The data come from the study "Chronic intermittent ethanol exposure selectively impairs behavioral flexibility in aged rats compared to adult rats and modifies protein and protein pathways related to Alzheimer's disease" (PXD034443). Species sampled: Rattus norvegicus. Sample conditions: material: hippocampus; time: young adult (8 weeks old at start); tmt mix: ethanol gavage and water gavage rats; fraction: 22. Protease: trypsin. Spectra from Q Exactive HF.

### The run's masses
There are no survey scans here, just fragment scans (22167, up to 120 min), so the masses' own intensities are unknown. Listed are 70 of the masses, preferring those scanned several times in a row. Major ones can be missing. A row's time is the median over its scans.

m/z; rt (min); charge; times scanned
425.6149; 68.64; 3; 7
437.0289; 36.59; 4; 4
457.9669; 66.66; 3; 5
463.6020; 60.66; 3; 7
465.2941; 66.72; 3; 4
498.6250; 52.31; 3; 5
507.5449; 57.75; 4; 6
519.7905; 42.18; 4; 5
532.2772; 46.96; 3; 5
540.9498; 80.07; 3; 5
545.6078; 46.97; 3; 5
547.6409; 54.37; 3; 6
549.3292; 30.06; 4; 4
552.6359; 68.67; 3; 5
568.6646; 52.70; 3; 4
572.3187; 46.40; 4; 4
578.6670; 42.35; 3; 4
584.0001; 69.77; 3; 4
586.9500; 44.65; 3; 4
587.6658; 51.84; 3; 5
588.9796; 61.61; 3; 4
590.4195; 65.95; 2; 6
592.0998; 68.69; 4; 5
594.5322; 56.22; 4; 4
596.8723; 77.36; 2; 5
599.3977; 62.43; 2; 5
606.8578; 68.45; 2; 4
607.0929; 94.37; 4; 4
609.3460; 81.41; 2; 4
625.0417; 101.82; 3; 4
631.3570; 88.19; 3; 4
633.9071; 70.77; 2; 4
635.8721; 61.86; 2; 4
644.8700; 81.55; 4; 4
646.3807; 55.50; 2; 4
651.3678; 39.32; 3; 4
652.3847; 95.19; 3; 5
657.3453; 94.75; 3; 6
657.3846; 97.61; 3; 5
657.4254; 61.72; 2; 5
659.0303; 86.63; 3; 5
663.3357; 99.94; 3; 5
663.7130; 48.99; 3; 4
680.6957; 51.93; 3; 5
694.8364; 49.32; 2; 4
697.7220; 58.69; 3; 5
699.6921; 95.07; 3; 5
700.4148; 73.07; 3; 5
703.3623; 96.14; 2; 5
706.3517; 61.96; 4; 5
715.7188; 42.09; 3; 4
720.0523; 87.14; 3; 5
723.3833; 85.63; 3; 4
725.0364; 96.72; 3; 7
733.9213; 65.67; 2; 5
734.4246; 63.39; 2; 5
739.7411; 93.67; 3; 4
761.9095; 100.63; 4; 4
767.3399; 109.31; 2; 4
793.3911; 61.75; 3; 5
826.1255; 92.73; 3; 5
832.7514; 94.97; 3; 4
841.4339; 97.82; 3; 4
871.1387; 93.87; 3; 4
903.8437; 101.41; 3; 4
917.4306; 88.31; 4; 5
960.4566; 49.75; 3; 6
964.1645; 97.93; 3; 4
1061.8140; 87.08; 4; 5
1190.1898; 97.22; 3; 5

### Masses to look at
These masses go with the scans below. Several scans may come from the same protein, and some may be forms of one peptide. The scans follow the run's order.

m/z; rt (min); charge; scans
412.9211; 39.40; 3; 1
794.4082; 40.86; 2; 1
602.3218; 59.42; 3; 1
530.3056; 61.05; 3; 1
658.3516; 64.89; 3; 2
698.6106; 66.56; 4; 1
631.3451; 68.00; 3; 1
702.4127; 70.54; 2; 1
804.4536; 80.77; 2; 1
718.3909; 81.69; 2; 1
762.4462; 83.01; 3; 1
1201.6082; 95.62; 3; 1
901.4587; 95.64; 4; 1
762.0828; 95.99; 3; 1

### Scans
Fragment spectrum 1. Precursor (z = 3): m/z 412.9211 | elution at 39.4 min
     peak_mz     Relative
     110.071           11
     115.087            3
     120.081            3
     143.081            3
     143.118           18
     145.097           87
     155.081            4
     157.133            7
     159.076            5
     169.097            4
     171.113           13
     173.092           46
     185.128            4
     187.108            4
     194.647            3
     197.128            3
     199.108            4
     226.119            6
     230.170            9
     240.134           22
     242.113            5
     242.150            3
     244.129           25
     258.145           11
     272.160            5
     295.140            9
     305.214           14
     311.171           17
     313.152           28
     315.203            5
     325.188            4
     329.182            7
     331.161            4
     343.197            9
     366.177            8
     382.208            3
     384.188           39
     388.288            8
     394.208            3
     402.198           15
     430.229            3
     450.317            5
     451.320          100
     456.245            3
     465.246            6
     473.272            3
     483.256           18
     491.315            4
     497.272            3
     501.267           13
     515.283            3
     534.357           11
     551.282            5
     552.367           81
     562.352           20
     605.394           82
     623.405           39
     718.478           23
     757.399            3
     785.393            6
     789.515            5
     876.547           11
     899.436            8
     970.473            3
Top hit: TAAVSAIATK(+304.21), 99%
Ion assignments:
mz,ion
115.087,int(AA-CO)
143.081,int(AA)
143.118,int(AV-CO)
145.097,a2
155.081,b2-H2O
157.133,int(AI-CO)
159.076,int(SA)
169.097,int(VS-H2O)
171.113,int(AV)
173.092,b2
185.128,int(AI)
187.108,int(VS)
226.119,b3-H2O
240.134,int(AVS-H2O)
242.150,int(AAV)
244.129,b3
258.145,int(AVS)
272.160,int(SAI)
305.214,cleaved tag
315.203,a4
325.188,b4-H2O
329.182,int(AAVS)
343.197,b4
430.229,b5
451.320,y1
473.272,a6
483.256,b6-H2O
501.267,b6
534.357,y2-H2O
552.367,y2
605.394,y3-H2O
623.405,y3
718.478,y4-H2O
789.515,y5-H2O
876.547,y6-H2O

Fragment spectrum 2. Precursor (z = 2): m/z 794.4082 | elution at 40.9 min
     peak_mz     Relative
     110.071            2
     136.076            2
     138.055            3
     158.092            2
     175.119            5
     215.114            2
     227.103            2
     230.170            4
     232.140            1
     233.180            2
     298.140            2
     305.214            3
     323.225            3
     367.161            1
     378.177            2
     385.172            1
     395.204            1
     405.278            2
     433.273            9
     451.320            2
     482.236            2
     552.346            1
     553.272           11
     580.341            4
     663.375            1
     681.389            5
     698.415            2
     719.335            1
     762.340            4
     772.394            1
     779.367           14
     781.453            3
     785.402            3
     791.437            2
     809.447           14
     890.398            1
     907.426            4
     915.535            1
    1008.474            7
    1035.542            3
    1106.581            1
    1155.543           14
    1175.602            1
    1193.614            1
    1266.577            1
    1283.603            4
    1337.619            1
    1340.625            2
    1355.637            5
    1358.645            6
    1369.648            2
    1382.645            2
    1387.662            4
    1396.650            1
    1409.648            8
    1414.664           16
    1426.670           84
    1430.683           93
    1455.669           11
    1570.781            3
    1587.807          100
Top hit: (+304.21)-QFTQPEASYGR, 99%
Ion assignments:
mz,ion
136.076,imm Y
158.092,y1-NH3
175.119,y1
215.114,y2-NH3
232.140,y2
298.140,int(PEA)
305.214,cleaved tag
378.177,y3-NH3
385.172,int(PEAS)
395.204,y3
405.278,a1
433.273,b1
482.236,y4
552.346,a2
553.272,y5
580.341,b2
663.375,b3-H2O
681.389,b3
762.340,y7-NH3
779.367,y7
781.453,a4
785.402,parent-H2O 2+
791.437,b4-H2O
809.447,b4
890.398,y8-NH3
907.426,y8
1008.474,y9
1035.542,b6
1106.581,b7
1155.543,y10
1175.602,b8-H2O
1193.614,b8
1587.807,parent

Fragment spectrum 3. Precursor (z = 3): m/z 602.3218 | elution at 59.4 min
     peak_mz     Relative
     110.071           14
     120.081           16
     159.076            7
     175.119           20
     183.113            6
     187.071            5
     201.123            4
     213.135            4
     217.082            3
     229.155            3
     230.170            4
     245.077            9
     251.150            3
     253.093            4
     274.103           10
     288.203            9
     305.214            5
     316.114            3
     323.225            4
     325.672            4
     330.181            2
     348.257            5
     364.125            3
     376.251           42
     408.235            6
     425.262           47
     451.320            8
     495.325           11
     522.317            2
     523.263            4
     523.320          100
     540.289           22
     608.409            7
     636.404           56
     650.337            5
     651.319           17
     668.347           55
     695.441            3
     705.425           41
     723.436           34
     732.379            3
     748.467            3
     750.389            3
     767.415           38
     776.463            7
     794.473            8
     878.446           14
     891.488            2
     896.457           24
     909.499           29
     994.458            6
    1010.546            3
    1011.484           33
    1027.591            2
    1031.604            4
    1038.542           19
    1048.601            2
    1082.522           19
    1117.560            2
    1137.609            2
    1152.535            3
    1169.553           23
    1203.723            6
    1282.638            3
Top hit: (+304.21)-AFLSADEVQDHLR, 99%
Ion assignments:
mz,ion
110.071,imm H
120.081,imm F
159.076,int(SA)
175.119,y1
183.113,int(LS-H2O)
187.071,int(AD)
201.123,int(LS)
213.135,y3 2+
217.082,int(DE-CO)
245.077,int(DE)
251.150,int(HL)
253.093,int(DH)
274.103,int(SAD)
288.203,y2
305.214,cleaved tag
316.114,int(ADE)
325.672,y5-H2O 2+
348.257,a1
376.251,b1
408.235,y3-NH3
425.262,y3
495.325,a2
523.263,y4-NH3
523.320,b2
540.289,y4
608.409,a3
636.404,b3
650.337,y5-H2O
651.319,y5-NH3
668.347,y5
695.441,a4
705.425,b4-H2O
723.436,b4
750.389,y6-NH3
767.415,y6
776.463,b5-H2O
794.473,b5
878.446,y7-H2O
891.488,b6-H2O
896.457,y7
909.499,b6
994.458,y8-NH3
1010.546,a7
1011.484,y8
1038.542,b7
1082.522,y9
1137.609,b8
1152.535,y10-NH3
1169.553,y10
1282.638,y11

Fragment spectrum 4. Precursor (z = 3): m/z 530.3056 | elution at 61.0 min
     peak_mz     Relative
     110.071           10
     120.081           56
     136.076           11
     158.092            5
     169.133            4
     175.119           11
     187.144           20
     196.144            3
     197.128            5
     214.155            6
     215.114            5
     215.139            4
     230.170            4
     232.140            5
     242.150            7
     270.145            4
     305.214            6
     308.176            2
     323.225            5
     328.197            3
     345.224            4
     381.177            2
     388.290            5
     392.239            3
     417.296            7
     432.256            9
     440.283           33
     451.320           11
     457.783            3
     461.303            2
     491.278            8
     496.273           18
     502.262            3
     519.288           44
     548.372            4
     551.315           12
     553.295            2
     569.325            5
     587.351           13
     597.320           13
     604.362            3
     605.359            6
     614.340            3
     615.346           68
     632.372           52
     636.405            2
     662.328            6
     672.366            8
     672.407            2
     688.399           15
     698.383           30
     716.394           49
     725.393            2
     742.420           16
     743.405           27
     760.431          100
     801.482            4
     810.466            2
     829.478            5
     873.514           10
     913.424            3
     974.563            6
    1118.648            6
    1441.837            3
Top hit: (+304.21)-FYTIQISSLGR, 99%
Ion assignments:
mz,ion
120.081,imm F
136.076,imm Y
158.092,y1-NH3
175.119,y1
187.144,int(TI-CO)
197.128,int(TI-H2O)
214.155,int(IQ-CO)
215.114,y2-NH3
215.139,int(TI)
232.140,y2
242.150,int(IQ)
305.214,cleaved tag
308.176,y6-NH3 2+
328.197,y3-NH3
345.224,y3
432.256,y4
502.262,y5-NH3
519.288,y5
587.351,a2
615.346,b2
632.372,y6
688.399,a3
698.383,b3-H2O
716.394,b3
742.420,y7-H2O
743.405,y7-NH3
760.431,y7
801.482,a4
829.478,b4
873.514,y8
974.563,y9

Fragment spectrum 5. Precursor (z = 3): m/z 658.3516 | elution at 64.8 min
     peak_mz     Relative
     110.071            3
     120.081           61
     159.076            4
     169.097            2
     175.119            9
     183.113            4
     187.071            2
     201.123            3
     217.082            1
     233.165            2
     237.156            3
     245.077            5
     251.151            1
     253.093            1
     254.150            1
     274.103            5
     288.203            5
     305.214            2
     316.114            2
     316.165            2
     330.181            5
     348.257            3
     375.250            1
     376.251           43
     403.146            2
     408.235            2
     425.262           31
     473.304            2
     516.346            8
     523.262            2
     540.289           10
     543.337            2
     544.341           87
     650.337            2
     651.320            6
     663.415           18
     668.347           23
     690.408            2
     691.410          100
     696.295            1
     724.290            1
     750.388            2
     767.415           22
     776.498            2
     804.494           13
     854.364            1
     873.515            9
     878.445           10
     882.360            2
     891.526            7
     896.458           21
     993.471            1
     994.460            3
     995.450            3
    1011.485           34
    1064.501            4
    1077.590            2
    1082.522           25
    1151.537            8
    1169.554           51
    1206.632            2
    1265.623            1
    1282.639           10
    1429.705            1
Compared with scan 3, this peptide measures about 168.09 Da heavier. Shared peaks include that scan's y4, y5, y6, y7, y8, y9, y10 and y11. Moved by the same mass: that scan's b2 to 691.410 (b4 here), b3 to 804.494 (b5 here), b4 to 891.526 (b6 here), b6 to 1077.590 (b8 here), b7 to 1206.632 (b9 here).
Top hit: (+304.21)-APAFLSADEVQDHLR, 99%
Ion assignments:
mz,ion
110.071,imm H
120.081,imm F
159.076,int(SA)
169.097,int(PA)
175.119,y1
183.113,int(LS-H2O)
187.071,int(AD)
201.123,int(LS)
217.082,int(DE-CO)
245.077,int(DE)
251.151,int(HL)
253.093,int(DH)
274.103,int(SAD)
288.203,y2
305.214,cleaved tag
316.114,int(ADE)
316.165,int(PAF)
348.257,a1
376.251,b1
403.146,int(SADE)
408.235,y3-NH3
425.262,y3
473.304,b2
516.346,a3
523.262,y4-NH3
540.289,y4
544.341,b3
650.337,y5-H2O
651.320,y5-NH3
663.415,a4
668.347,y5
691.410,b4
750.388,y6-NH3
767.415,y6
776.498,a5
804.494,b5
873.515,b6-H2O
878.445,y7-H2O
891.526,b6
896.458,y7
993.471,y8-H2O
994.460,y8-NH3
1011.485,y8
1077.590,b8
1082.522,y9
1151.537,y10-H2O
1169.554,y10
1206.632,b9
1265.623,y11-NH3
1282.639,y11
1429.705,y12

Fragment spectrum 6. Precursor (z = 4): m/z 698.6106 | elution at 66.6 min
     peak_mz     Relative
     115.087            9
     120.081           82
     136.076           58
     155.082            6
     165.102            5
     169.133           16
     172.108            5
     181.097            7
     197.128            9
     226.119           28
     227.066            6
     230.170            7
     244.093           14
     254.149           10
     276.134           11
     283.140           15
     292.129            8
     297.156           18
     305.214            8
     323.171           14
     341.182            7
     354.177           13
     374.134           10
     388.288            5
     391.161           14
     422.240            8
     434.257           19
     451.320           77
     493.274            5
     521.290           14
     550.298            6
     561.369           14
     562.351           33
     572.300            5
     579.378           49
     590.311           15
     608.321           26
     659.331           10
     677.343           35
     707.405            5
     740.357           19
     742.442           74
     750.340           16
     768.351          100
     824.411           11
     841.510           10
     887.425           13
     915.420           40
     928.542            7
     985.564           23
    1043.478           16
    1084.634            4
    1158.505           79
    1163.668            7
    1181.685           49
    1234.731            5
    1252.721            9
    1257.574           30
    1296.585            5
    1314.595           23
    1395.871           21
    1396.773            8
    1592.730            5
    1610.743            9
Top hit: (+304.21)-ESSC(+57.02)FQDVGPQAPVGSVYQK(+304.21), 99%
Ion assignments:
mz,ion
120.081,imm F
136.076,imm Y
155.082,int(GP)
169.133,int(PV-CO)
197.128,int(PV)
226.119,int(PQ)
244.093,int(QD)
254.149,int(VGP)
276.134,int(FQ)
283.140,int(GPQ)
292.129,int(YQ)
297.156,int(PQA)
305.214,cleaved tag
341.182,int(PVGS)
354.177,int(GPQA)
391.161,int(FQD)
434.257,b1
451.320,y1
493.274,int(PQAPV)
521.290,b2
550.298,int(PQAPVG)
561.369,y2-H2O
562.351,y2-NH3
579.378,y2
590.311,b3-H2O
608.321,b3
740.357,a4
742.442,y3
750.340,b4-H2O
768.351,b4
841.510,y4
887.425,a5
915.420,b5
928.542,y5
985.564,y6
1043.478,b6
1084.634,y7
1158.505,b7
1163.668,y8-H2O
1181.685,y8
1252.721,y9
1257.574,b8
1296.585,b9-H2O
1314.595,b9
1592.730,b12-H2O
1610.743,b12

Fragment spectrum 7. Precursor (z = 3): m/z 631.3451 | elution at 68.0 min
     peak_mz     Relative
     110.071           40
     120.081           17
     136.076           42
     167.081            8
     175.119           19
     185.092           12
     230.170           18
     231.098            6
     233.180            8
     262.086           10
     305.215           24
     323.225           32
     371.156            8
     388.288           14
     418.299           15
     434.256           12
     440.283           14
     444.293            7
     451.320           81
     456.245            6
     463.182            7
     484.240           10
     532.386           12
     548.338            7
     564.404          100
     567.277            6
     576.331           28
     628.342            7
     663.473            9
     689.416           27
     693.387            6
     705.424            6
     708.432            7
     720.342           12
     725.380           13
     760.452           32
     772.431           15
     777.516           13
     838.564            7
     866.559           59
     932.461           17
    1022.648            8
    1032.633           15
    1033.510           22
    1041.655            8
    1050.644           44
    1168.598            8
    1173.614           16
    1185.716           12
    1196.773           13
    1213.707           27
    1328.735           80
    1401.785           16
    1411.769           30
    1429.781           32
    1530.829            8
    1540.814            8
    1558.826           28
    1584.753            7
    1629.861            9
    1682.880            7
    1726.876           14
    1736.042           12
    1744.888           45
Top hit: (+304.21)-DGVLAVTC(+57.02)AQEGVIR, 90%
Ion assignments:
mz,ion
175.119,y1
305.215,cleaved tag
444.293,y4
548.338,a3
576.331,b3
689.416,b4
760.452,b5
772.431,y7
932.461,y8
1033.510,y9

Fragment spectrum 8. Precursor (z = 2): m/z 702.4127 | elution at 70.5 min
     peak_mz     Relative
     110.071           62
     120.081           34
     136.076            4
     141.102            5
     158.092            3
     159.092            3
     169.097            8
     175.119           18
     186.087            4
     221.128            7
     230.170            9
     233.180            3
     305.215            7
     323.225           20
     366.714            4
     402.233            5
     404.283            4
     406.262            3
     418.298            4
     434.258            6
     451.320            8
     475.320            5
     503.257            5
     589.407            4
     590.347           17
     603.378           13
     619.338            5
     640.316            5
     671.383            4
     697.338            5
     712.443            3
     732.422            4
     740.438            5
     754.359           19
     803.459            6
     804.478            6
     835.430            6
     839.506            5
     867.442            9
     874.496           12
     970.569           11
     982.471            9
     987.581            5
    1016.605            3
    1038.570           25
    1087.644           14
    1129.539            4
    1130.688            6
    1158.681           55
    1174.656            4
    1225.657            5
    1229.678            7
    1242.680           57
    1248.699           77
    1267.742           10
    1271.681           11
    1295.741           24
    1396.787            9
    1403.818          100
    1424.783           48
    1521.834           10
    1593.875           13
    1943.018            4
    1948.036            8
Top hit: (+304.21)-EANLAAIIER, 90%
Ion assignments:
mz,ion
158.092,y1-NH3
175.119,y1
305.215,cleaved tag
406.262,a1
434.258,b1
619.338,b3
732.422,b4
803.459,b5
874.496,b6
970.569,y9
987.581,b7
1403.818,parent

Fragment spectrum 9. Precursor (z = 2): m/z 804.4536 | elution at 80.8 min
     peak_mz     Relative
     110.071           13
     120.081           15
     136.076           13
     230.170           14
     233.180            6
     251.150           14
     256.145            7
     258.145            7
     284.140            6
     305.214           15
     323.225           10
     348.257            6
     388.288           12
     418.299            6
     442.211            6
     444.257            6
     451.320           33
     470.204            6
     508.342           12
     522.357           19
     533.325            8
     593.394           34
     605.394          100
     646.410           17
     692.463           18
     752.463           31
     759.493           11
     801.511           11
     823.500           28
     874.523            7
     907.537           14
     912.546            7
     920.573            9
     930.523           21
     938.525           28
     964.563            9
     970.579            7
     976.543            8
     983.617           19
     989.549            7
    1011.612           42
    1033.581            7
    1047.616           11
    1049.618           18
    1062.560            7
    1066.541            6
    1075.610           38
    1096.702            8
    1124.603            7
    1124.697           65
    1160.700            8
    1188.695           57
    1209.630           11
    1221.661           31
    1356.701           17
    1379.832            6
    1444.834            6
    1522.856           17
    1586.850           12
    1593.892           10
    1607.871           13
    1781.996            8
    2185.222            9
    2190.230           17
Top hit: SLGMAVEDLVAAK(+304.21), 90%
Ion assignments:
mz,ion
258.145,b3
305.214,cleaved tag
442.211,b5-H2O
451.320,y1
522.357,y2
593.394,y3
692.463,y4
920.573,y6
1049.618,y7

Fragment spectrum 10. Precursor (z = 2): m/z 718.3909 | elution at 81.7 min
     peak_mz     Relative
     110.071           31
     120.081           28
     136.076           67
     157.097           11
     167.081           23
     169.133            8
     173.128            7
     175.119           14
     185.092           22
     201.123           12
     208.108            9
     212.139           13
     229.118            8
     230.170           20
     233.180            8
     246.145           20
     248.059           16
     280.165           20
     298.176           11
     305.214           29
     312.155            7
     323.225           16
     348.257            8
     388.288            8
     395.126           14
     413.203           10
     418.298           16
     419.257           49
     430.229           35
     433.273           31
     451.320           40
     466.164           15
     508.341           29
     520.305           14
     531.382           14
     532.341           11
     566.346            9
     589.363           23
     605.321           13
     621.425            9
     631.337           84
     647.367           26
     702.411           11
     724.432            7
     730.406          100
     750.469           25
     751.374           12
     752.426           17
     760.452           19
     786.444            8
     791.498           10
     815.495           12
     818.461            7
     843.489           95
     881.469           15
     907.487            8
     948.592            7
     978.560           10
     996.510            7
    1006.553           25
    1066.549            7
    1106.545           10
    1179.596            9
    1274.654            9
Top hit: (+304.21)-NPDVLYPSLN, 99%
Ion assignments:
mz,ion
136.076,imm Y
229.118,y2-NH3
246.145,y2
280.165,int(PSL-H2O)
298.176,int(PSL)
305.214,cleaved tag
312.155,int(PDV)
413.203,y4-NH3
419.257,b1
430.229,y4
631.337,b3
702.411,a4
730.406,b4
815.495,a5
843.489,b5
978.560,a6
1006.553,b6

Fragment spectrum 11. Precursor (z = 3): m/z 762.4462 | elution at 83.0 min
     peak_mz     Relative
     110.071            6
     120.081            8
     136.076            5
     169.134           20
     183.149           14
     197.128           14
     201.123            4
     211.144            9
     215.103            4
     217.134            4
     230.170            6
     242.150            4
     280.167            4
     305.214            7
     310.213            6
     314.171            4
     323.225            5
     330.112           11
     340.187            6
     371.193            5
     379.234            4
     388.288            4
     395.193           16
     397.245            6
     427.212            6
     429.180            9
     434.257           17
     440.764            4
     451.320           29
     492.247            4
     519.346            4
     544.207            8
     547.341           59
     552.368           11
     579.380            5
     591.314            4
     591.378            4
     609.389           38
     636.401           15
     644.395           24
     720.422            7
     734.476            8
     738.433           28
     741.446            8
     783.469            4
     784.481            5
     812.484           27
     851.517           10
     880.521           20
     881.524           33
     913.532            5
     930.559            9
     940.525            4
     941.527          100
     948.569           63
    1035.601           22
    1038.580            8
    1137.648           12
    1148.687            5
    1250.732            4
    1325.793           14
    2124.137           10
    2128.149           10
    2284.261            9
Top hit: (+304.21)-ELPPAEPVLSPLEGTK(+304.21), 99%
Ion assignments:
mz,ion
169.134,int(PV-CO)
183.149,int(LP-CO)
197.128,int(PV)
201.123,int(LS)
211.144,int(LP)
305.214,cleaved tag
310.213,int(PVL)
340.187,int(PLE)
379.234,int(LPPA)
395.193,int(PPAE)
397.245,int(PVLS)
434.257,b1
451.320,y1
492.247,int(PPAEP)
519.346,a2
547.341,b2
552.368,y2
591.314,int(PPAEPV)
591.378,y3-H2O
609.389,y3
644.395,b3
720.422,y4-H2O
738.433,y4
741.446,b4
812.484,b5
851.517,y5
913.532,a6
930.559,y6-H2O
941.527,b6
948.569,y6
1035.601,y7
1038.580,b7
1137.648,b8
1148.687,y8
1250.732,b9

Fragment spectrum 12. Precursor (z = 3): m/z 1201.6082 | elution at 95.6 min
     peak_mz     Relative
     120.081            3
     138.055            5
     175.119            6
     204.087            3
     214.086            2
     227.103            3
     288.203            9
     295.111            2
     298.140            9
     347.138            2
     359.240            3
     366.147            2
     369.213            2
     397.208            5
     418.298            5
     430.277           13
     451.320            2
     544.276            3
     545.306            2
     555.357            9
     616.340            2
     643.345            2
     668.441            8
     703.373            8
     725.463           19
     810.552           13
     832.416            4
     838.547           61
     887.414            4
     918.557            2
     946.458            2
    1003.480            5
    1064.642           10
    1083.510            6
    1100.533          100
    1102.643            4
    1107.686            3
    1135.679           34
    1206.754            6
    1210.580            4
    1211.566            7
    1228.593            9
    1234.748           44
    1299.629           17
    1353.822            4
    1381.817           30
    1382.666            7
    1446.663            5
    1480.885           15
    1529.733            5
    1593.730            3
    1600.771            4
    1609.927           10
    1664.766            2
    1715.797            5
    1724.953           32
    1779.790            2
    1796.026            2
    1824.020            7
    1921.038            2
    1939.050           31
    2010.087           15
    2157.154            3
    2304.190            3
Top hit: (+304.21)-LHLGIPEAVFVEDVDAFM(+15.99)AQPGNESADAALR, 99%
Ion assignments:
mz,ion
120.081,imm F
175.119,y1
227.103,int(PE)
288.203,y2
295.111,int(FM(+15.99))
298.140,int(PEA)
347.138,int(M(+15.99)AQ)
359.240,y3
366.147,int(AFM(+15.99))
397.208,int(GIPE)
418.298,b1
430.277,y4
544.276,int(PEAVF)
545.306,y5
555.357,b2
616.340,y6
643.345,int(PEAVFV)
668.441,b3
703.373,y7
725.463,b4
810.552,a5
832.416,y8
838.547,b5
946.458,y9
1003.480,y10
1064.642,b7
1083.510,y11-NH3
1100.533,y11
1107.686,a8
1135.679,b8
1206.754,a9
1210.580,y12-H2O
1211.566,y12-NH3
1228.593,y12
1234.748,b9
1299.629,y13
1353.822,a10
1381.817,b10
1382.666,y14-CH4SO
1446.663,y14
1480.885,b11
1529.733,y15-CH4SO
1593.730,y15
1600.771,y16-CH4SO
1609.927,b12
1664.766,y16
1715.797,y17-CH4SO
1724.953,b13
1779.790,y17
1796.026,a14
1824.020,b14
1921.038,b15-H2O
1939.050,b15
2010.087,b16
2157.154,b17
2304.190,b18

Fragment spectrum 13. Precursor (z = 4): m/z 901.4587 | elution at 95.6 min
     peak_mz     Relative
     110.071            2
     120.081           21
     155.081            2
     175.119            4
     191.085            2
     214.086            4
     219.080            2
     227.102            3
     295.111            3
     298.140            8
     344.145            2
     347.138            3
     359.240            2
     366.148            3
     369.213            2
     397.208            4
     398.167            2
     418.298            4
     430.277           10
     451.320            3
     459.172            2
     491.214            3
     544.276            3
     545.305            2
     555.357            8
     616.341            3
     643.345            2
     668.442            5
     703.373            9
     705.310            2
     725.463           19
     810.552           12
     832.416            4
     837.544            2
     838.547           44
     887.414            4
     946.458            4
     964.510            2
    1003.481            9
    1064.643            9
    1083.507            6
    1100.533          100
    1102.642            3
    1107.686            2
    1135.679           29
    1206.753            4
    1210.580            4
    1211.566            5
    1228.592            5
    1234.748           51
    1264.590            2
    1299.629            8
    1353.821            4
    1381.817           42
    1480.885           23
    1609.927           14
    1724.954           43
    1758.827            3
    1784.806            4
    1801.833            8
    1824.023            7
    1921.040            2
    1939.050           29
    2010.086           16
The same neutral mass as scan 12, at another charge and at about the same time. The peaks in common include that scan's y6, y7, y8, y9, y10, y11, y12 and y13.
Top hit: (+304.21)-LHLGIPEAVFVEDVDAFM(+15.99)AQPGNESADAALR, 99%
Ion assignments:
mz,ion
110.071,imm H
120.081,imm F
155.081,int(PG)
175.119,y1
191.085,int(M(+15.99)A-CO)
219.080,int(M(+15.99)A)
227.102,int(PE)
295.111,int(FM(+15.99))
298.140,int(PEA)
344.145,int(VED)
347.138,int(M(+15.99)AQ)
359.240,y3
366.148,int(AFM(+15.99))
397.208,int(GIPE)
398.167,int(PGNE)
418.298,b1
430.277,y4
459.172,int(EDVD)
491.214,int(FVED)
544.276,int(PEAVF)
545.305,y5
555.357,b2
616.341,y6
643.345,int(PEAVFV)
668.442,b3
703.373,y7
725.463,b4
810.552,a5
832.416,y8
838.547,b5
946.458,y9
1003.481,y10
1064.643,b7
1083.507,y11-NH3
1100.533,y11
1107.686,a8
1135.679,b8
1206.753,a9
1210.580,y12-H2O
1211.566,y12-NH3
1228.592,y12
1234.748,b9
1299.629,y13
1353.821,a10
1381.817,b10
1480.885,b11
1609.927,b12
1724.954,b13
1824.023,b14
1921.040,b15-H2O
1939.050,b15
2010.086,b16

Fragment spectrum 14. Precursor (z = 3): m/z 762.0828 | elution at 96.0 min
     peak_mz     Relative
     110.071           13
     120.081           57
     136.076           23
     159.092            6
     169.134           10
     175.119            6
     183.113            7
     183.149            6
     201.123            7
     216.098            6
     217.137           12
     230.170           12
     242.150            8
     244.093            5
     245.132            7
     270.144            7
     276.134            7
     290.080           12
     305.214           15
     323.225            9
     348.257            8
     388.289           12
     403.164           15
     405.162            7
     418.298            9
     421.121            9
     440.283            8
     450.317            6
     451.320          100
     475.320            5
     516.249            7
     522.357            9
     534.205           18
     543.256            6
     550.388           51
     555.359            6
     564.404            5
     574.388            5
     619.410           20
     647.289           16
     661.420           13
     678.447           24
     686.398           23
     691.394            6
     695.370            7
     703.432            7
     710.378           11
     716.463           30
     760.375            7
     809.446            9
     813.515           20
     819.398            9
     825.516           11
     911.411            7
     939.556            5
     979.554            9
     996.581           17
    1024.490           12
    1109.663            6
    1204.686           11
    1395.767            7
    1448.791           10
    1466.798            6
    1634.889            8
Top hit: IMC(+57.02)EILSSLQIGNFQVK(+304.21), 99%
Ion assignments:
mz,ion
120.081,imm F
183.113,int(LS-H2O)
201.123,int(LS)
217.137,a2
242.150,int(LQ)
245.132,b2
276.134,int(FQ)
290.080,int(C(+57.02)E)
305.214,cleaved tag
403.164,int(C(+57.02)EI)
405.162,b3
421.121,int(MC(+57.02)E)
451.320,y1
516.249,int(C(+57.02)EIL)
534.205,b4
550.388,y2
647.289,b5
661.420,y3-NH3
678.447,y3
760.375,b6
825.516,y4
939.556,y5
979.554,y6-NH3
996.581,y6
1109.663,y7

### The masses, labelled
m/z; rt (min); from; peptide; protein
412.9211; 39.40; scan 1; TAAVSAIATK(+304.21); Crym
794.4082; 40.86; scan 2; (+304.21)-QFTQPEASYGR; Dbnl
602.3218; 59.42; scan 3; (+304.21)-AFLSADEVQDHLR; Crym
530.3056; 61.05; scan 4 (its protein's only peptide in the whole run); (+304.21)-FYTIQISSLGR; Gla (rests on one peptide)
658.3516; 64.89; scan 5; (+304.21)-APAFLSADEVQDHLR; Crym
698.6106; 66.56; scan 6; (+304.21)-ESSC(+57.02)FQDVGPQAPVGSVYQK(+304.21); Dbnl
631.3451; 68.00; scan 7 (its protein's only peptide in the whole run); (+304.21)-DGVLAVTC(+57.02)AQEGVIR; Acot8 (rests on one peptide)
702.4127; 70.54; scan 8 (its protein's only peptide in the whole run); (+304.21)-EANLAAIIER; Stmn2 (rests on one peptide)
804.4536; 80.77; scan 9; SLGMAVEDLVAAK(+304.21); Crym
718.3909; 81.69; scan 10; (+304.21)-NPDVLYPSLN; Alg2
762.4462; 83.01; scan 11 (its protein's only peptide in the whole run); (+304.21)-ELPPAEPVLSPLEGTK(+304.21); Poldip3 (rests on one peptide)
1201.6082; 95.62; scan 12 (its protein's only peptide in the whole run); (+304.21)-LHLGIPEAVFVEDVDAFM(+15.99)AQPGNESADAALR; Vbp1 (rests on one peptide)
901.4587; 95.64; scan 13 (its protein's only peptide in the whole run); (+304.21)-LHLGIPEAVFVEDVDAFM(+15.99)AQPGNESADAALR; Vbp1 (rests on one peptide)
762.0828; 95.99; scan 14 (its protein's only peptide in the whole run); IMC(+57.02)EILSSLQIGNFQVK(+304.21); Hars1 (rests on one peptide)

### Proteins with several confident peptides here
- Scans 1, 3, 5 and 9: 4 peptides of Ketimine reductase mu-crystallin (Crym, Q9QYU4). These scans cover residues 4-18, 119-128 and 291-303 of its 313 residues.
- Scans 2 and 6: 2 peptides of Drebrin-like protein (Dbnl, Q9JHL4). These scans cover residues 145-164 and 297-307 of its 436 residues.